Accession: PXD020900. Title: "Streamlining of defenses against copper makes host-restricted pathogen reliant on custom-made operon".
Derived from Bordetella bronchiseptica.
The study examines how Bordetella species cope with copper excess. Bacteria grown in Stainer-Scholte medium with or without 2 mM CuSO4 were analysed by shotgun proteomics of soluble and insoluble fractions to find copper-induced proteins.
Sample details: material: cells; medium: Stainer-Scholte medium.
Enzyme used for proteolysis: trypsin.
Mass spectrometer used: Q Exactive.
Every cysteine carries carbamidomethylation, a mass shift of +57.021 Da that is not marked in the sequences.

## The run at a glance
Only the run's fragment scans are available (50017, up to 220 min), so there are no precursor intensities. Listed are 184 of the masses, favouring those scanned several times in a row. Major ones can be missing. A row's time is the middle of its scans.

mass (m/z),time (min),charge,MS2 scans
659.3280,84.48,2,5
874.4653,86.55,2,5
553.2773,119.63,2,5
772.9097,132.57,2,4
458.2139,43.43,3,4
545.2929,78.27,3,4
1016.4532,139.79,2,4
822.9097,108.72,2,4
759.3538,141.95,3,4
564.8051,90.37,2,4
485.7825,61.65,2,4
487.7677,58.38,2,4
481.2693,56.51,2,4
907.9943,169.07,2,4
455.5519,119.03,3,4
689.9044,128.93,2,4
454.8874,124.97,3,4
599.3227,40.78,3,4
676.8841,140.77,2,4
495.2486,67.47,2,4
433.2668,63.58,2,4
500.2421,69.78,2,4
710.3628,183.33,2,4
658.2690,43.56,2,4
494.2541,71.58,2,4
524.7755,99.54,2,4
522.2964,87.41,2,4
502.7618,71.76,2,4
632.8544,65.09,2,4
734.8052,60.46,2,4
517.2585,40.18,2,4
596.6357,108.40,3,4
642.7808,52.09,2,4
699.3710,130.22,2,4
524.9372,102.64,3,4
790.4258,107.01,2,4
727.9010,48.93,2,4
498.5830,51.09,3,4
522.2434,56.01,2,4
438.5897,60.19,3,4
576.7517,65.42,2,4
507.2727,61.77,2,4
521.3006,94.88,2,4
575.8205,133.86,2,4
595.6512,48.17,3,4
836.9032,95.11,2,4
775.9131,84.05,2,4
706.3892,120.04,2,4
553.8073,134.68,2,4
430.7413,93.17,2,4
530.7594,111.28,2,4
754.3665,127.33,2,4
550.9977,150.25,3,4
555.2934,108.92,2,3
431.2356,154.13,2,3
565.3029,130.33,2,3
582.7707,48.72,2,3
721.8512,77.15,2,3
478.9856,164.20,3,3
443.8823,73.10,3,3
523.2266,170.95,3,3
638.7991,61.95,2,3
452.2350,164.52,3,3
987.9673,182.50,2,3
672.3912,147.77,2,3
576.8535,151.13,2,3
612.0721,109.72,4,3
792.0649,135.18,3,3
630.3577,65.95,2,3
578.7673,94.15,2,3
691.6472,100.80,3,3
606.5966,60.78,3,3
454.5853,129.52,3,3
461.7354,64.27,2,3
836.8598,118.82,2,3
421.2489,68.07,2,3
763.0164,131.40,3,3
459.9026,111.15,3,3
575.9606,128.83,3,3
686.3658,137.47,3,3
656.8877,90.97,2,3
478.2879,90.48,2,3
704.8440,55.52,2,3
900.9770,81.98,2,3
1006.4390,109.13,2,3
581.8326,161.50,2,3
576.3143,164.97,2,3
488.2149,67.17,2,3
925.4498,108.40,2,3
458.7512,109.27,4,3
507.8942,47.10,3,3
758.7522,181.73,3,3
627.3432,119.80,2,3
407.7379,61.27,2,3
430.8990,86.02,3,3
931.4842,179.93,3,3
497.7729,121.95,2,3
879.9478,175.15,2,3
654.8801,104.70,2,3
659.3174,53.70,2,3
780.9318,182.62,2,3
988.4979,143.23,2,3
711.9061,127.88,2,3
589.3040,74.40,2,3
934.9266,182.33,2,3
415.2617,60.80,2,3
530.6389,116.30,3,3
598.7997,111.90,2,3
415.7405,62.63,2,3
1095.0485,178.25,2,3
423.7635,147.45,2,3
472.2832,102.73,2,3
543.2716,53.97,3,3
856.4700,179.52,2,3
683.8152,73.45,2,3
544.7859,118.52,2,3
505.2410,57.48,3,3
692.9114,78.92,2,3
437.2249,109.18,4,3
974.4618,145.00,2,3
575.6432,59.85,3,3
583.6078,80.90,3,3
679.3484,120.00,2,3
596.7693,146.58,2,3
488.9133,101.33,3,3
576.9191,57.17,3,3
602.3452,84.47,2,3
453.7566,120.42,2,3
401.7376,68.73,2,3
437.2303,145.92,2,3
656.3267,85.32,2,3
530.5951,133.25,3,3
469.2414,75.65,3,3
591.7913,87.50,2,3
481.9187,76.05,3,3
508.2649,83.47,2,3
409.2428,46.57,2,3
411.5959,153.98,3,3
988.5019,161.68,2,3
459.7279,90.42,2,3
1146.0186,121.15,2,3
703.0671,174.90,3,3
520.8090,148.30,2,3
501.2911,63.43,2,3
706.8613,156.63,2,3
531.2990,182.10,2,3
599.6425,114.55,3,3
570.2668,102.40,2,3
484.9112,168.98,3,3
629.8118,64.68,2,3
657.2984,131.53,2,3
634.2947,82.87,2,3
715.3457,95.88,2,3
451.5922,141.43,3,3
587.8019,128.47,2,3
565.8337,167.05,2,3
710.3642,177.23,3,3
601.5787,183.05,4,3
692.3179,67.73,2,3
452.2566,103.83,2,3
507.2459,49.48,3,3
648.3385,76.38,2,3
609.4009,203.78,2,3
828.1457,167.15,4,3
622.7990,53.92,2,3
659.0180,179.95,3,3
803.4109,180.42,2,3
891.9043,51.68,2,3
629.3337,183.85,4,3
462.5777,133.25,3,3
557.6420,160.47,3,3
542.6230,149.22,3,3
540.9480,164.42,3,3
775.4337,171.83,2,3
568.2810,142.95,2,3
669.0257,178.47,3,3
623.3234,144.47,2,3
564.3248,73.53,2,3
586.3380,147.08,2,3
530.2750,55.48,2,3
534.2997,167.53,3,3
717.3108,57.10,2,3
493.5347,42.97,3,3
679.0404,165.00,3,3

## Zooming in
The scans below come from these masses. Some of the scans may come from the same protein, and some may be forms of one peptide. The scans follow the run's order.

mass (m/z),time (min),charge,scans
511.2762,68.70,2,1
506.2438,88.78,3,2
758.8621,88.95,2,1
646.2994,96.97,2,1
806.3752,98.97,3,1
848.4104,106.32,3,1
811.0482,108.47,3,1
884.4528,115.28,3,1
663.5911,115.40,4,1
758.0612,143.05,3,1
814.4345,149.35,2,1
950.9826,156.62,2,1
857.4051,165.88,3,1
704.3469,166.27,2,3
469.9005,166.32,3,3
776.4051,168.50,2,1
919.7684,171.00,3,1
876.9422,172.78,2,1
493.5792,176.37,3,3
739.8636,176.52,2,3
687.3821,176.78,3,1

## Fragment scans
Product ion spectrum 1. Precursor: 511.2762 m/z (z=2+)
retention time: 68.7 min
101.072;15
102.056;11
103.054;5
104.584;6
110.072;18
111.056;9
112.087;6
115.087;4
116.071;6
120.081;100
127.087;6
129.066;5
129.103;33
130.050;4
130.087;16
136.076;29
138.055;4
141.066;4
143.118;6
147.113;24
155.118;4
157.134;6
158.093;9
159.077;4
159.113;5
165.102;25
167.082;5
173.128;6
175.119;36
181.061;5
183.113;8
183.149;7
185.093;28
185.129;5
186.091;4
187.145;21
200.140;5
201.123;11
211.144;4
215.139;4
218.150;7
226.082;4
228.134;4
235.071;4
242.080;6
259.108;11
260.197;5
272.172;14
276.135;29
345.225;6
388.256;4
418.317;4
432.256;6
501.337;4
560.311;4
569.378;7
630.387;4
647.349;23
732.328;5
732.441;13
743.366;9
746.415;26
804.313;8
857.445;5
Peptide call: FQVSQGTVR, 0.99
Peak assignments: 175.12: y1; 432.26: y4; 560.31: y5; 647.35: y6; 746.42: y7; 276.14: b2; 158.09: y1-NH3; 857.45: y8-NH3; 259.11: b2-NH3; 101.07: imm(Q); 112.09: imm(R-NH3); 120.08: imm(F)

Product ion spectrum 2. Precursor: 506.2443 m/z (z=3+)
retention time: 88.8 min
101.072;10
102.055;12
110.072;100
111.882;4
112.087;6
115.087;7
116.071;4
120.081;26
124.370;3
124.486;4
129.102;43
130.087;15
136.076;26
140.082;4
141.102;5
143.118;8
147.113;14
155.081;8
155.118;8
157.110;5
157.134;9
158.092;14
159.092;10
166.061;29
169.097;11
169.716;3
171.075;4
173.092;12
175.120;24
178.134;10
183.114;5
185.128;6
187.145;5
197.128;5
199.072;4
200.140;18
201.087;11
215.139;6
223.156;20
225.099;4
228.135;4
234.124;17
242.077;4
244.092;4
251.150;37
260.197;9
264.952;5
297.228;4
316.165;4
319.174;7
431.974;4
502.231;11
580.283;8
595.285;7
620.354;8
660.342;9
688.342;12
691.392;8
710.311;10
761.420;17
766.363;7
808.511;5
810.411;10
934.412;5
Peptide call: NLQGGLSHDFESGR, 0.90
Peak assignments: 175.12: y1; 319.17: y3; 595.29: y5; 710.31: y6; 934.41: y8; 228.14: b2; 157.11: y1-H2O; 158.09: y1-NH3; 200.14: a2; 101.07: imm(Q); 102.06: imm(E); 110.07: imm(H); 112.09: imm(R-NH3); 120.08: imm(F)

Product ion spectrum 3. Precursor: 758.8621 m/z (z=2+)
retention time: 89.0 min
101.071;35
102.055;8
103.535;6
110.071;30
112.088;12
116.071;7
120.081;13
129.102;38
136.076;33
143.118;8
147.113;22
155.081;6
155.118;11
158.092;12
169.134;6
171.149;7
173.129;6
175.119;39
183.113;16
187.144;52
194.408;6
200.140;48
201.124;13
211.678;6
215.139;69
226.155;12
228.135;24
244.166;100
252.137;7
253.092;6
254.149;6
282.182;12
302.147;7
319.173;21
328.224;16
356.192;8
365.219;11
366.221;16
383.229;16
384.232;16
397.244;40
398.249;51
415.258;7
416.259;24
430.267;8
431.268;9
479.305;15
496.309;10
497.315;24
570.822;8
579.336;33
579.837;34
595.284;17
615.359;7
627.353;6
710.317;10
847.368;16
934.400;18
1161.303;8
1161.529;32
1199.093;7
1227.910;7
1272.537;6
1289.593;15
Same neutral mass as scan 2, in a different charge state and at about the same time. Shared peaks include that scan's b2, y1, y3, y5, y6 and y8.
Peptide call: NLQGGLSHDFESGR, 0.99
Peak assignments: 175.12: y1; 319.17: y3; 595.28: y5; 710.32: y6; 847.37: y7; 934.40: y8; 1161.53: y11; 1289.59: y12; 228.14: b2; 356.19: b3; 158.09: y1-NH3; 302.15: y3-NH3; 200.14: a2; 101.07: imm(Q); 102.06: imm(E); 110.07: imm(H); 112.09: imm(R-NH3); 120.08: imm(F)

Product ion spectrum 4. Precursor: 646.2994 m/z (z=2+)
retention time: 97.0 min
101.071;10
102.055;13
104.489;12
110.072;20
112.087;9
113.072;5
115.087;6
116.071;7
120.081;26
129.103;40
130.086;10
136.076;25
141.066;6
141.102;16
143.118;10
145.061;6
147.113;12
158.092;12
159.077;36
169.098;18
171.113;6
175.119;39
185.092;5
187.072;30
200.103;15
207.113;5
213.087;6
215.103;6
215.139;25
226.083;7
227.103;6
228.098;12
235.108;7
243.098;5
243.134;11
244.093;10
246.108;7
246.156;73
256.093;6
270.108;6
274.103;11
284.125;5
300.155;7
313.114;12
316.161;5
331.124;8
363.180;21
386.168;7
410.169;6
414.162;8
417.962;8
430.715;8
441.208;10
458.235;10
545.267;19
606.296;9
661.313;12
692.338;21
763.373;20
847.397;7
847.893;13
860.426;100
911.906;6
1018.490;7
Peptide call: DASGTPAFSPDAR, 0.99
Peak assignments: 175.12: y1; 246.16: y2; 458.24: y4; 545.27: y5; 692.34: y6; 763.37: y7; 860.43: y8; 430.72: y8^2; 1018.49: y10; 187.07: b2; 274.10: b3; 331.12: b4; 158.09: y1-NH3; 441.21: y4-NH3; 256.09: b3-H2O; 313.11: b4-H2O; 414.16: b5-H2O; 159.08: a2; 246.11: a3; 141.10: internal PA-CO; 145.06: internal SG; 169.10: internal PA; 185.09: internal SP; 207.11: internal FS-CO; 213.09: internal PD; 235.11: internal FS; 284.13: internal PDA; 112.09: imm(R-NH3); 120.08: imm(F)

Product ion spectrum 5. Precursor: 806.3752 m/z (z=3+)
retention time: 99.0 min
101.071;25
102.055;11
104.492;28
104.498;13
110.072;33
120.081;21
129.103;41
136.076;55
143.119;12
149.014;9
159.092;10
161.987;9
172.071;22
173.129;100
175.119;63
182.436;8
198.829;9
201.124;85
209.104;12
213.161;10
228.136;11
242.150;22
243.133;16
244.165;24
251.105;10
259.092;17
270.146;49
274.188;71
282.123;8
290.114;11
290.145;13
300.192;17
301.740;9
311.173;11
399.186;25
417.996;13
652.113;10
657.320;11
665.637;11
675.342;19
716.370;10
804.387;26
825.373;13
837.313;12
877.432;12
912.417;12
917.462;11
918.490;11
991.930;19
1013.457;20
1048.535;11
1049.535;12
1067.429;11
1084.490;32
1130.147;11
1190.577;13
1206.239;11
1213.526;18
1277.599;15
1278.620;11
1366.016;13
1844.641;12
Peptide call: TVVAGGDGAYTATSDRDM(+15.99)VSGDVR as its M+1 isotope, 0.60; something unlisted, 0.40
Peak assignments: 175.12: y1; 274.19: y2; 201.12: b2; 300.19: b3; 657.32: b8; 173.13: a2; 228.14: internal VAG; 136.08: imm(Y)

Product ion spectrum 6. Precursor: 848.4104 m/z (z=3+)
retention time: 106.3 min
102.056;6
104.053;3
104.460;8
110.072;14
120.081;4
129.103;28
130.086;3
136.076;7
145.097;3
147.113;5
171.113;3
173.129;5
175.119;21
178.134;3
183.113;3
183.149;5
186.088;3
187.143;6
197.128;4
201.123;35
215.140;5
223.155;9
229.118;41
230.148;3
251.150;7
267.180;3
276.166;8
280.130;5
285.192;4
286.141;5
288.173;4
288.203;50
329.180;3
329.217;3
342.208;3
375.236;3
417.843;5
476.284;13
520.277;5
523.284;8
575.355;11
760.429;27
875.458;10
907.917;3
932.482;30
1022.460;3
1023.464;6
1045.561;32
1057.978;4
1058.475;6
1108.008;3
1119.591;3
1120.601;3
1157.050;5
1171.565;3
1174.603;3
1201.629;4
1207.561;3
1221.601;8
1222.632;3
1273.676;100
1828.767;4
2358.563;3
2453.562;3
Peptide call: KTVVAGGDGAYTATSDRDMVSGDIR as its M+1 isotope, 0.90
Peak assignments: 175.12: y1; 288.20: y2; 907.92: y17^2; 1022.46: y20^2; 1057.98: y21^2; 1157.05: y23^2; 1207.56: y24^2; 230.15: b2; 329.22: b3; 104.05: imm(M); 136.08: imm(Y); 1058.48: y21^2 iso1

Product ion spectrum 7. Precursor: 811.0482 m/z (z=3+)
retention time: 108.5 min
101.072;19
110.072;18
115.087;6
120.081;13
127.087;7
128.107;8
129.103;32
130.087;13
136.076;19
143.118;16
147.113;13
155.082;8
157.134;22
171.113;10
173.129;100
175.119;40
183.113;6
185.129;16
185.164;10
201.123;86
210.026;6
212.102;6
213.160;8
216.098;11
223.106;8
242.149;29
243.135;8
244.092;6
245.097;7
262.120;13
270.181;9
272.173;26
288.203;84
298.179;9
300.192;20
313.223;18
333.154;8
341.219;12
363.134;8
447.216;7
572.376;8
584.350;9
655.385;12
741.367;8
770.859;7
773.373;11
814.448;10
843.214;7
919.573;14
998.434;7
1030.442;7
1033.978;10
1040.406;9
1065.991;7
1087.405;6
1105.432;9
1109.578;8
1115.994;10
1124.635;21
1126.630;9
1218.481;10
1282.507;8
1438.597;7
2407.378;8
Peptide call: TVVAGGDGAYTATSDRDM(+15.99)VSGDIR as its M+1 isotope, 0.60; something unlisted, 0.40
Peak assignments: 175.12: y1; 288.20: y2; 201.12: b2; 300.19: b3; 183.11: b2-H2O; 173.13: a2; 244.09: internal DGA; 270.18: internal VVA; 136.08: imm(Y)

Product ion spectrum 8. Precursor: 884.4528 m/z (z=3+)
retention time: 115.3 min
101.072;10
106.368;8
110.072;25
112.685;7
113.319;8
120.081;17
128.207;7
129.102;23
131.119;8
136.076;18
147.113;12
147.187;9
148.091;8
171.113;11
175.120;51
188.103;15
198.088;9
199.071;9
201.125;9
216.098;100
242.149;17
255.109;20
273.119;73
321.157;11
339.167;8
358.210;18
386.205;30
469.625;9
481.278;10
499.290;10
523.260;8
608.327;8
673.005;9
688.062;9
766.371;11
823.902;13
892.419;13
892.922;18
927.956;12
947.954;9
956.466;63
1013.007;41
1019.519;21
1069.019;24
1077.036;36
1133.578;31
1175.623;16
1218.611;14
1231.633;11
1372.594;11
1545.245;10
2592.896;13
Peptide call: NTGLLQLGAHNQNDRPTANAGAVYR, 0.99
Peak assignments: 175.12: y1; 1019.52: y10; 1175.62: y11; 823.90: y15^2; 927.96: y17^2; 956.47: y18^2; 1013.01: y19^2; 1077.04: y20^2; 1133.58: y21^2; 216.10: b2; 273.12: b3; 386.21: b4; 499.29: b5; 321.16: y2-NH3; 947.95: y18-NH3^2; 198.09: b2-H2O; 199.07: b2-NH3; 255.11: b3-H2O; 481.28: b5-H2O; 188.10: a2; 358.21: a4; 171.11: internal GL; 242.15: internal LQ; 101.07: imm(Q); 110.07: imm(H); 136.08: imm(Y)

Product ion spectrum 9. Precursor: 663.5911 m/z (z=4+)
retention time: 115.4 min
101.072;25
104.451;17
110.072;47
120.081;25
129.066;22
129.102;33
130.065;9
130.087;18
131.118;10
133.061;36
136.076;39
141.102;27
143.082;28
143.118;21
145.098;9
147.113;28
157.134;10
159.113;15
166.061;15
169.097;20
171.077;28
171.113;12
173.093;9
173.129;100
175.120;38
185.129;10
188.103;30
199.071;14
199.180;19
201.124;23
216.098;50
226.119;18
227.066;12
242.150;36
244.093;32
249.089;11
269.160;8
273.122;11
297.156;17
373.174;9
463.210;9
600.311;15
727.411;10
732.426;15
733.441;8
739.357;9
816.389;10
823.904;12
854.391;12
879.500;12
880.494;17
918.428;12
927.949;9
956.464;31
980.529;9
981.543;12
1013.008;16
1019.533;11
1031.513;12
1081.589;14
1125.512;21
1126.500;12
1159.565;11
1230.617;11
The same neutral mass as scan 8, at another charge and at about the same time. Recurring here: scan 8's b2, b3, y1, y10, y15^2, y17^2, y18^2 and y19^2.
Peptide call: NTGLLQLGAHNQNDRPTANAGAVYR, 0.90
Peak assignments: 175.12: y1; 1019.53: y10; 823.90: y15^2; 927.95: y17^2; 956.46: y18^2; 1013.01: y19^2; 216.10: b2; 273.12: b3; 199.07: b2-NH3; 1230.62: b12-NH3; 188.10: a2; 242.15: internal LGA; 101.07: imm(Q); 110.07: imm(H); 136.08: imm(Y)

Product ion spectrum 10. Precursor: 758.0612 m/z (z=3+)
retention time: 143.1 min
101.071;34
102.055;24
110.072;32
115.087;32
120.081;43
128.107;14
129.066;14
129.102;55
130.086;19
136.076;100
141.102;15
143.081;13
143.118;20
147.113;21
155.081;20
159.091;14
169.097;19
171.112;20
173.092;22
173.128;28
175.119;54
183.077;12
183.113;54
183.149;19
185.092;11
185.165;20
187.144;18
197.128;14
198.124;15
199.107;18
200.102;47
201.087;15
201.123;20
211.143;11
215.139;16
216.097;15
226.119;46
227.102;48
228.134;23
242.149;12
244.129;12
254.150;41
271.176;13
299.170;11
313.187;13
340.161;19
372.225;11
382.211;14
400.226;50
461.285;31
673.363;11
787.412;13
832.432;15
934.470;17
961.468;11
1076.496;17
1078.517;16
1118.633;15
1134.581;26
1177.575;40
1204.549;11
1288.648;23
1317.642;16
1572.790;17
Peptide call: VTAAGVAEPGANVTVNFPDGTRK as its M+1 isotope, 0.75; VTAAGVAEPGAN(+0.98)VTVNFPDGTRK, 0.15
Peak assignments for the leading candidate: 147.11: y1; 461.29: y4; 673.36: y6; 934.47: y8; 1134.58: y10; 1572.79: y15; 201.12: b2; 400.23: b5; 129.10: y1-H2O; 130.09: y1-NH3; 183.11: b2-H2O; 254.15: b3-H2O; 382.21: b5-H2O; 173.13: a2; 372.23: a5; 200.10: internal AAG; 226.12: internal PGA; 228.13: internal AGV; 244.13: internal TAA; 299.17: internal AAGV; 340.16: internal PGAN; 102.06: imm(E); 120.08: imm(F)

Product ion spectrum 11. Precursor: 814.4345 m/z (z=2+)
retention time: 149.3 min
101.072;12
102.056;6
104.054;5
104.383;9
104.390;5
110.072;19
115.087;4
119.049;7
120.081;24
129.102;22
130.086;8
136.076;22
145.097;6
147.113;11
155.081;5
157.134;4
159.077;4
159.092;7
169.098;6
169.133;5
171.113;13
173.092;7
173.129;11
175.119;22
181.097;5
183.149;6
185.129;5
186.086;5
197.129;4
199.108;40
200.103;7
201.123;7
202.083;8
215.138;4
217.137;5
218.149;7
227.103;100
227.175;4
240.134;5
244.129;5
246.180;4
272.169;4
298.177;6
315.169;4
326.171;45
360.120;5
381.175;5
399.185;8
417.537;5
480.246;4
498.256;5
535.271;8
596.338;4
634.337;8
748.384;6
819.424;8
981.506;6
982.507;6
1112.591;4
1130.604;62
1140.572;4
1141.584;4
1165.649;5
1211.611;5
Peptide call: TAPEVPTIANVTTDAK, 0.99
Peak assignments: 147.11: y1; 218.15: y2; 535.27: y5; 634.34: y6; 748.38: y7; 819.42: y8; 1130.60: y11; 173.09: b2; 399.19: b4; 498.26: b5; 129.10: y1-H2O; 130.09: y1-NH3; 201.12: y2-NH3; 315.17: y3-H2O; 1112.59: y11-H2O; 155.08: b2-H2O; 381.18: b4-H2O; 480.25: b5-H2O; 145.10: a2; 298.18: internal VPT; 326.17: internal PEV; 596.34: internal PTIANV; 102.06: imm(E)

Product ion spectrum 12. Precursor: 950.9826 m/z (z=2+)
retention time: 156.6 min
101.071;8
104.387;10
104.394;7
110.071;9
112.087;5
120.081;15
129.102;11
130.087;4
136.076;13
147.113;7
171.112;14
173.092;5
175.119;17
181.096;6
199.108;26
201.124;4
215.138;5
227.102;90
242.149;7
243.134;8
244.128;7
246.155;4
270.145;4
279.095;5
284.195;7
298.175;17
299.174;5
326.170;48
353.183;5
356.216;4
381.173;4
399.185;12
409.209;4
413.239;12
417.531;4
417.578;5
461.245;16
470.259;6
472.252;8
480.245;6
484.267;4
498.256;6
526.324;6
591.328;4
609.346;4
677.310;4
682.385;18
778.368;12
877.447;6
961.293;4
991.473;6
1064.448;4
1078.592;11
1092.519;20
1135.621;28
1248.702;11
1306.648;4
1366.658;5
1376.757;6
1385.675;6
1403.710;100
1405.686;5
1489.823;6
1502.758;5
Peptide call: TAPEVPTITNVTTDAASGR, 0.99
Peak assignments: 175.12: y1; 461.25: y5; 677.31: y7; 778.37: y8; 877.45: y9; 991.47: y10; 1092.52: y11; 1306.65: y13; 1403.71: y14; 1502.76: y15; 173.09: b2; 270.15: b3; 399.19: b4; 498.26: b5; 1385.68: y14-H2O; 381.17: b4-H2O; 480.25: b5-H2O; 242.15: a3; 470.26: a5; 298.18: internal VPT; 326.17: internal PEV; 112.09: imm(R-NH3)
Apparently also in the isolation window: AVLELQLGPNGKPLPEAR, 2+, precursor 951.54. Ions: 171.11: b2; 246.16: y2; 284.20: b3; 413.24: b4; 472.25: y4; 526.32: b5; 682.39: y6; 1078.59: y10; 1135.62: y11; 1248.70: y12; 1376.76: y13

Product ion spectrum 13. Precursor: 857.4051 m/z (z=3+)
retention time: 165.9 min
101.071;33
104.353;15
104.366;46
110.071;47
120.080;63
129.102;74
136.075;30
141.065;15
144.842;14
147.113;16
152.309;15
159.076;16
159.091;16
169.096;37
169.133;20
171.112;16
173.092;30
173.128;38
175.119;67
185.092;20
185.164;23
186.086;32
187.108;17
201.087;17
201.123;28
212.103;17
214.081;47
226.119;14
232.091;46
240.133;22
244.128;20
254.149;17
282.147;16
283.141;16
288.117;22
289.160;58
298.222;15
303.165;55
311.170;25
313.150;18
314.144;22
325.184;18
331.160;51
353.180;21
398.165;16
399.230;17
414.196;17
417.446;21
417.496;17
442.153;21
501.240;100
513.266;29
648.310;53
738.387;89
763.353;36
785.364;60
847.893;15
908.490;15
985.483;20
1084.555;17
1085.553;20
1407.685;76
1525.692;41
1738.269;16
Peptide call: SSGVVTVAGTADPDNDVTVHFPDGGR, 0.90
Peak assignments: 175.12: y1; 289.16: y3; 501.24: y5; 648.31: y6; 785.36: y7; 985.48: y9; 1084.56: y10; 1525.69: y14; 763.35: y14^2; 232.09: b3; 331.16: b4; 214.08: b3-H2O; 313.15: b4-H2O; 513.27: b6-H2O; 303.17: a4; 226.12: internal SGV-H2O; 244.13: internal SGV; 288.12: internal TAD; 442.15: internal DPDN; 110.07: imm(H); 120.08: imm(F); 1085.55: y10 iso1

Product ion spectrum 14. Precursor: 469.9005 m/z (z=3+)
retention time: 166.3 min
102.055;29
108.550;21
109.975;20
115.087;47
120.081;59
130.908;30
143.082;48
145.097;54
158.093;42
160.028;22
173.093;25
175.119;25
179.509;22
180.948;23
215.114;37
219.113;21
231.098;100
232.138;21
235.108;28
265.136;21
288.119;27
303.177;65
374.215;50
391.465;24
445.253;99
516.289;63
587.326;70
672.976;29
Peptide call: TADFASEVAAAAAGR, 0.99
Peak assignments: 175.12: y1; 232.14: y2; 303.18: y3; 374.22: y4; 445.25: y5; 516.29: y6; 587.33: y7; 173.09: b2; 288.12: b3; 158.09: y1-NH3; 215.11: y2-NH3; 145.10: a2; 115.09: internal AA-CO; 143.08: internal AA; 219.11: internal FA; 102.06: imm(E); 120.08: imm(F)

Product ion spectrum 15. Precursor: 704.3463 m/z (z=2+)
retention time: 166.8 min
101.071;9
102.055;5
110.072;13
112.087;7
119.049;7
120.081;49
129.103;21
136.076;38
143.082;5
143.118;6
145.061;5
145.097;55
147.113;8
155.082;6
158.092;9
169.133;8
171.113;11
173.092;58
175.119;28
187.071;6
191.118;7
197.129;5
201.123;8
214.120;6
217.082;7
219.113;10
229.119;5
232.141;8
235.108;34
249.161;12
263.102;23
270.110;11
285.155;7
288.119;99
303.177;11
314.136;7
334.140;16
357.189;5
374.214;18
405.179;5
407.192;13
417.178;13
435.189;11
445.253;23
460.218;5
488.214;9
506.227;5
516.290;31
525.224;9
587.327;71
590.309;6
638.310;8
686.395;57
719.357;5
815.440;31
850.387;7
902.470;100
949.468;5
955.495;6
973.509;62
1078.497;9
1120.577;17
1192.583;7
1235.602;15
Same neutral mass as scan 14, at another charge and at about the same time. Recurring here: that scan's b3, y1, y2, y3, y4, y5, y6 and y7.
Peptide call: TADFASEVAAAAAGR, 0.99
Peak assignments: 175.12: y1; 232.14: y2; 303.18: y3; 374.21: y4; 445.25: y5; 516.29: y6; 587.33: y7; 686.40: y8; 815.44: y9; 902.47: y10; 973.51: y11; 1120.58: y12; 1235.60: y13; 173.09: b2; 288.12: b3; 435.19: b4; 506.23: b5; 158.09: y1-NH3; 357.19: y4-NH3; 955.50: y11-H2O; 155.08: b2-H2O; 270.11: b3-H2O; 417.18: b4-H2O; 488.21: b5-H2O; 145.10: a2; 407.19: a4; 143.08: internal AA; 143.12: internal VA-CO; 171.11: internal VA; 187.07: internal AD; 191.12: internal FA-CO; 201.12: internal EV-CO; 214.12: internal AAA; 217.08: internal SE; 219.11: internal FA; 229.12: internal EV; 235.11: internal DF-CO; 263.10: internal DF; 285.16: internal AAAA; 334.14: internal ADF; 405.18: internal ADFA; 102.06: imm(E); 112.09: imm(R-NH3); 120.08: imm(F)

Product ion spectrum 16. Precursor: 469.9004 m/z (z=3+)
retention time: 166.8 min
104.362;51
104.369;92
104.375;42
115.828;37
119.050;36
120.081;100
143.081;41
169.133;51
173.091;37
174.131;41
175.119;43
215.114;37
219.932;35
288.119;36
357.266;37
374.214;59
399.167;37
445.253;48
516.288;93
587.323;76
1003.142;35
The same precursor as scan 14. The peaks in common include that scan's b2, b3, y1, y4, y5, y6 and y7.
Peptide call: TADFASEVAAAAAGR, 0.99
Peak assignments: 175.12: y1; 374.21: y4; 445.25: y5; 516.29: y6; 587.32: y7; 173.09: b2; 288.12: b3; 215.11: y2-NH3; 143.08: internal AA; 120.08: imm(F)

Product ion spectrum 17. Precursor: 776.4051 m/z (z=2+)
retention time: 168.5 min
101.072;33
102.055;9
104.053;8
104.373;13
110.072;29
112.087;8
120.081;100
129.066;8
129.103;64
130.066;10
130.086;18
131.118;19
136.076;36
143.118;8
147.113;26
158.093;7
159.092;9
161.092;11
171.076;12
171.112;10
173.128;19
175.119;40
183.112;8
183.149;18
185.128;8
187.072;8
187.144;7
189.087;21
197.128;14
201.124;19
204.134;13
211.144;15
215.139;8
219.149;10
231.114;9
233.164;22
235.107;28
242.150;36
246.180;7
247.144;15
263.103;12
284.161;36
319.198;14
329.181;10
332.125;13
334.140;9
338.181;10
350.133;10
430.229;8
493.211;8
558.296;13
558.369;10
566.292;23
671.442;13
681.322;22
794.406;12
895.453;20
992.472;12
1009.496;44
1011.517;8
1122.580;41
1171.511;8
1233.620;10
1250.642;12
Peptide call: TSLQLNTIDEVYR, 0.99
Peak assignments: 175.12: y1; 338.18: y2; 566.29: y4; 681.32: y5; 794.41: y6; 895.45: y7; 1009.50: y8; 1122.58: y9; 1250.64: y10; 189.09: b2; 430.23: b4; 158.09: y1-NH3; 992.47: y8-NH3; 1233.62: y10-NH3; 171.08: b2-H2O; 284.16: b3-H2O; 161.09: a2; 329.18: internal SLQ; 101.07: imm(Q); 102.06: imm(E); 112.09: imm(R-NH3); 136.08: imm(Y)

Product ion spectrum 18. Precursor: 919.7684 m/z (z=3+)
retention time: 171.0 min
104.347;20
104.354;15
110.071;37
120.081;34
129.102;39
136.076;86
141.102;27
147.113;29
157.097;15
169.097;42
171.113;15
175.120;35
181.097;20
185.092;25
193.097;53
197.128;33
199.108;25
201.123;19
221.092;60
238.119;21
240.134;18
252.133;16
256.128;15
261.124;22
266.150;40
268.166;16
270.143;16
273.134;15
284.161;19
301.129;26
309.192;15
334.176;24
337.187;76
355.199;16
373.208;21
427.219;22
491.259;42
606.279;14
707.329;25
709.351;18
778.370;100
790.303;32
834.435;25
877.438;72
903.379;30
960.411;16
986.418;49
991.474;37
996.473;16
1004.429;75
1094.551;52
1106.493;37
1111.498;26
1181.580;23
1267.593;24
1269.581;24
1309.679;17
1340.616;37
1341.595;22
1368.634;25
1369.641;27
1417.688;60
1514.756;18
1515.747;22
Peptide call: HYGDTTDITPPAAPTIDNVATDATSGR, 0.99
Peak assignments: 175.12: y1; 491.26: y5; 606.28: y6; 707.33: y7; 778.37: y8; 877.44: y9; 991.47: y10; 1106.49: y11; 1417.69: y14; 709.35: y14^2; 301.13: b2; 790.30: b7; 903.38: b8; 1004.43: b9; 1269.58: b12; 1340.62: b13; 986.42: b9-H2O; 273.13: a2; 141.10: internal PA-CO; 169.10: internal PA; 171.11: internal VA; 181.10: internal TP-H2O; 193.10: internal YG-CO; 199.11: internal TP; 221.09: internal YG; 240.13: internal PAA; 252.13: internal APT-H2O; 266.15: internal PPA; 270.14: internal APT; 337.19: internal PPAA; 427.22: internal DITP; 110.07: imm(H); 136.08: imm(Y)

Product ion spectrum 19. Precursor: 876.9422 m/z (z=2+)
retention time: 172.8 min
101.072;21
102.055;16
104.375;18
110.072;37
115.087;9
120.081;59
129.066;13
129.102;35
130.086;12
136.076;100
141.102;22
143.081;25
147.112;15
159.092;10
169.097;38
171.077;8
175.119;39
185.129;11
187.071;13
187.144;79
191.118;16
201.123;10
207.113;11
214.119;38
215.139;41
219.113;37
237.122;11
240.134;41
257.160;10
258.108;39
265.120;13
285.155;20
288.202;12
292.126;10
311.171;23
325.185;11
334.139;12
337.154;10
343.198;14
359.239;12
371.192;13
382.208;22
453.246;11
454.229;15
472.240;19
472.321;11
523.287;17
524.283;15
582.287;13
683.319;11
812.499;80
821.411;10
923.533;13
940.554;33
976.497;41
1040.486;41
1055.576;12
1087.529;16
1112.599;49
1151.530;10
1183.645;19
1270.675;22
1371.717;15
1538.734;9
Peptide call: FAYTSAGDQPSGVLALR, 0.90
Peak assignments: 175.12: y1; 288.20: y2; 359.24: y3; 472.32: y4; 812.50: y8; 940.55: y9; 1055.58: y10; 1112.60: y11; 1183.65: y12; 1270.68: y13; 1371.72: y14; 219.11: b2; 923.53: y9-NH3; 191.12: a2; 101.07: imm(Q); 120.08: imm(F); 136.08: imm(Y)
Apparently also in the isolation window: TIAGEIQPM(+15.99)LCGTAFK, 2+, precursor 876.93. Ions: 147.11: y1; 215.14: b2; 343.20: b4; 472.24: b5; 523.29: y5; 683.32: y6; 1040.49: y9; 1538.73: y14

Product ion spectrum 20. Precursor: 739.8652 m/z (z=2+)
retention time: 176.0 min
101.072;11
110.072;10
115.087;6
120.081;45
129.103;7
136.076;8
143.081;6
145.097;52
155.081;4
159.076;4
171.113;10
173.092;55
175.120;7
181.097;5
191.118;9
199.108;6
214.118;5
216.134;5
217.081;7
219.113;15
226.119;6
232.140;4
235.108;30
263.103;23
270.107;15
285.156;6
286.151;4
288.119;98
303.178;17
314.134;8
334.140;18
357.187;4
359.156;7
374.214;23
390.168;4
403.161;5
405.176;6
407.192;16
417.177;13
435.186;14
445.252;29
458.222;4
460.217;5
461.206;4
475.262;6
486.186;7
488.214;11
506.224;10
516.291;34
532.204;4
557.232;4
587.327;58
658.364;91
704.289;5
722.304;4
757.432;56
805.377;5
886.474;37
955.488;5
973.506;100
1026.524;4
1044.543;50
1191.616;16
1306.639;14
Against scan 14, the neutral mass is about 71.04 Da heavier. Recurring here: that scan's b2 and b3. Moved by the same mass: that scan's y2 to 303.18 (y3 here), y3 to 374.21 (y4 here), y4 to 445.25 (y5 here), y5 to 516.29 (y6 here), y6 to 587.33 (y7 here).
Peptide call: TADFASEVAAAAAGRA, 0.99
Peak assignments: 303.18: y3; 374.21: y4; 445.25: y5; 516.29: y6; 587.33: y7; 658.36: y8; 757.43: y9; 886.47: y10; 973.51: y11; 1044.54: y12; 1191.62: y13; 1306.64: y14; 173.09: b2; 288.12: b3; 435.19: b4; 506.22: b5; 722.30: b7; 286.15: y3-NH3; 357.19: y4-NH3; 955.49: y11-H2O; 1026.52: y12-H2O; 155.08: b2-H2O; 270.11: b3-H2O; 417.18: b4-H2O; 488.21: b5-H2O; 704.29: b7-H2O; 145.10: a2; 407.19: a4; 115.09: internal AA-CO; 143.08: internal AA; 159.08: internal AS; 171.11: internal VA; 191.12: internal FA-CO; 214.12: internal AAA; 217.08: internal SE; 219.11: internal FA; 235.11: internal DF-CO; 263.10: internal DF; 285.16: internal AAAA; 334.14: internal ADF; 405.18: internal ADFA; 120.08: imm(F)

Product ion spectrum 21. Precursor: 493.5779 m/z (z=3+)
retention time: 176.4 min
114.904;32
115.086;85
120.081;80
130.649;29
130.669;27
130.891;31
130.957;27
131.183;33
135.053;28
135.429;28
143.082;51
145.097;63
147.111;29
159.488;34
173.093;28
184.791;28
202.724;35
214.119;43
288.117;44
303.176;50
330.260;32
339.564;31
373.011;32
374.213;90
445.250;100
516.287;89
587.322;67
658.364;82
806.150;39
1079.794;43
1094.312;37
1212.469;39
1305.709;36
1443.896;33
The same neutral mass as scan 20, at another charge and at about the same time. Recurring here: that scan's b2, b3, y3, y4, y5, y6, y7 and y8.
Peptide call: TADFASEVAAAAAGRA, 0.99
Peak assignments: 303.18: y3; 374.21: y4; 445.25: y5; 516.29: y6; 587.32: y7; 658.36: y8; 173.09: b2; 288.12: b3; 145.10: a2; 115.09: internal AA-CO; 143.08: internal AA; 214.12: internal AAA; 120.08: imm(F)

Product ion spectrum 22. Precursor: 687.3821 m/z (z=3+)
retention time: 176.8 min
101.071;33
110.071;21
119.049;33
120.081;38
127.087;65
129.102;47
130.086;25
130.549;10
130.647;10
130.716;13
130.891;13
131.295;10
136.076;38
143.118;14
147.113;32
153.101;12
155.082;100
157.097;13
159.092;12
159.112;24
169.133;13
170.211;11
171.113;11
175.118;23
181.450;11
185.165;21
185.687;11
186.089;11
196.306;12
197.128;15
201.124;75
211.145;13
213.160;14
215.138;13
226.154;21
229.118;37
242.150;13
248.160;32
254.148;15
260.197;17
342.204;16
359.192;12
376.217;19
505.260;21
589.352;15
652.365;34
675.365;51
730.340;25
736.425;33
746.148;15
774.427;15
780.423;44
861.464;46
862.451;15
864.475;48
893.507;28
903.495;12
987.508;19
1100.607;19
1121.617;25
Peptide call: VGVEYRPVSLVSVGLEQTK, 0.99
Peak assignments: 147.11: y1; 248.16: y2; 376.22: y3; 505.26: y4; 675.37: y6; 774.43: y7; 861.46: y8; 157.10: b2; 1100.61: b10; 130.09: y1-NH3; 359.19: y3-NH3; 129.10: a2; 101.07: imm(Q); 136.08: imm(Y)

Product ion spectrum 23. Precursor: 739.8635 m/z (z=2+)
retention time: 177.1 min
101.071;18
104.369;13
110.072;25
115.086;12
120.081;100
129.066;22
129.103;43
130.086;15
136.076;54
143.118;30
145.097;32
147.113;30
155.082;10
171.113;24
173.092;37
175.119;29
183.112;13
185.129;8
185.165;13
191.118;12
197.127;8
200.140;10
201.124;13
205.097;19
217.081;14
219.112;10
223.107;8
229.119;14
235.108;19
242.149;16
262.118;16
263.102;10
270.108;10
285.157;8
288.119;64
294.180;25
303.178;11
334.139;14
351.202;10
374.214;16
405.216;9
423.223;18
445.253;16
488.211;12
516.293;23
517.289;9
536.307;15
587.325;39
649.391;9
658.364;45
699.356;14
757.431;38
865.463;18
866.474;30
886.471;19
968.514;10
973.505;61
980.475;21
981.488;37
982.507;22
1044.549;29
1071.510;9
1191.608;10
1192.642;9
Same neutral mass as scan 21, at another charge. Shared peaks include that scan's b2, b3, y3, y4, y5, y6, y7 and y8.
Peptide call: TADFASEVAAAAAGRA, 0.99
Peak assignments: 303.18: y3; 374.21: y4; 445.25: y5; 516.29: y6; 587.33: y7; 658.36: y8; 757.43: y9; 886.47: y10; 973.51: y11; 1044.55: y12; 1191.61: y13; 173.09: b2; 288.12: b3; 155.08: b2-H2O; 270.11: b3-H2O; 488.21: b5-H2O; 145.10: a2; 101.07: internal AG-CO; 129.07: internal AG; 143.12: internal VA-CO; 171.11: internal VA; 191.12: internal FA-CO; 201.12: internal EV-CO; 217.08: internal SE; 219.11: internal FA; 229.12: internal EV; 235.11: internal DF-CO; 242.15: internal VAA; 263.10: internal DF; 285.16: internal AAAA; 334.14: internal ADF; 120.08: imm(F)

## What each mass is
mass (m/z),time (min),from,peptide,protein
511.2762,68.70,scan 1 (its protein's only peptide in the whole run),FQVSQGTVR,UbiC transcription regulator-associated domain protein (A0ABR4RJT9) (rests on one peptide)
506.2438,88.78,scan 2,NLQGGLSHDFESGR,bipA
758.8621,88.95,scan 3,NLQGGLSHDFESGR,bipA
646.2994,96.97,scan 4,DASGTPAFSPDAR,bipA
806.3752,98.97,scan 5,TVVAGGDGAYTATSDRDM(+15.99)VSGDVR as its M+1 isotope (uncertain),"bipA, if the peptide is right"
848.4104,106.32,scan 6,KTVVAGGDGAYTATSDRDMVSGDIR as its M+1 isotope,bipA
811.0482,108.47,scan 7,TVVAGGDGAYTATSDRDM(+15.99)VSGDIR as its M+1 isotope (uncertain),"bipA, if the peptide is right"
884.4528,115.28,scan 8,NTGLLQLGAHNQNDRPTANAGAVYR,bipA
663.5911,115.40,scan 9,NTGLLQLGAHNQNDRPTANAGAVYR,bipA
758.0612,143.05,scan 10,VTAAGVAEPGANVTVNFPDGTRK as its M+1 isotope (uncertain),bipA
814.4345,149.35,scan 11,TAPEVPTIANVTTDAK,bipA
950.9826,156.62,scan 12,TAPEVPTITNVTTDAASGR,bipA
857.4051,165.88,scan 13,SSGVVTVAGTADPDNDVTVHFPDGGR,bipA
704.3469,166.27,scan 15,TADFASEVAAAAAGR,tsf
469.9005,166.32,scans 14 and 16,TADFASEVAAAAAGR,tsf
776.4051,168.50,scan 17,TSLQLNTIDEVYR,bipA
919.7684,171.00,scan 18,HYGDTTDITPPAAPTIDNVATDATSGR,bipA
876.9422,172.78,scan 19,FAYTSAGDQPSGVLALR,bipA
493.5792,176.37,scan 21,TADFASEVAAAAAGRA,tsf
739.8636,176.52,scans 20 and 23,TADFASEVAAAAAGRA,tsf
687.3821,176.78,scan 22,VGVEYRPVSLVSVGLEQTK,bipA

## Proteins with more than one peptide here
- Scans 2, 3, 4, 6, 8, 9, 10, 11, 12, 13, 17, 18, 19 and 22: 12 peptides of Outer membrane ligand binding protein (bipA, A0A0R4J8N5). These scans cover residues 145-171, 175-199, 311-329, 358-370, 440-456, 785-809, 834-849, 916-965, 1194-1212 and 1299-1324 of its 1578 residues. Scans 5 and 7 may belong here too.
- Scans 14, 15, 16, 20, 21 and 23: 2 peptides of Elongation factor Ts (tsf, Q7WJ93). These scans cover residues 277-292 of its 292 residues.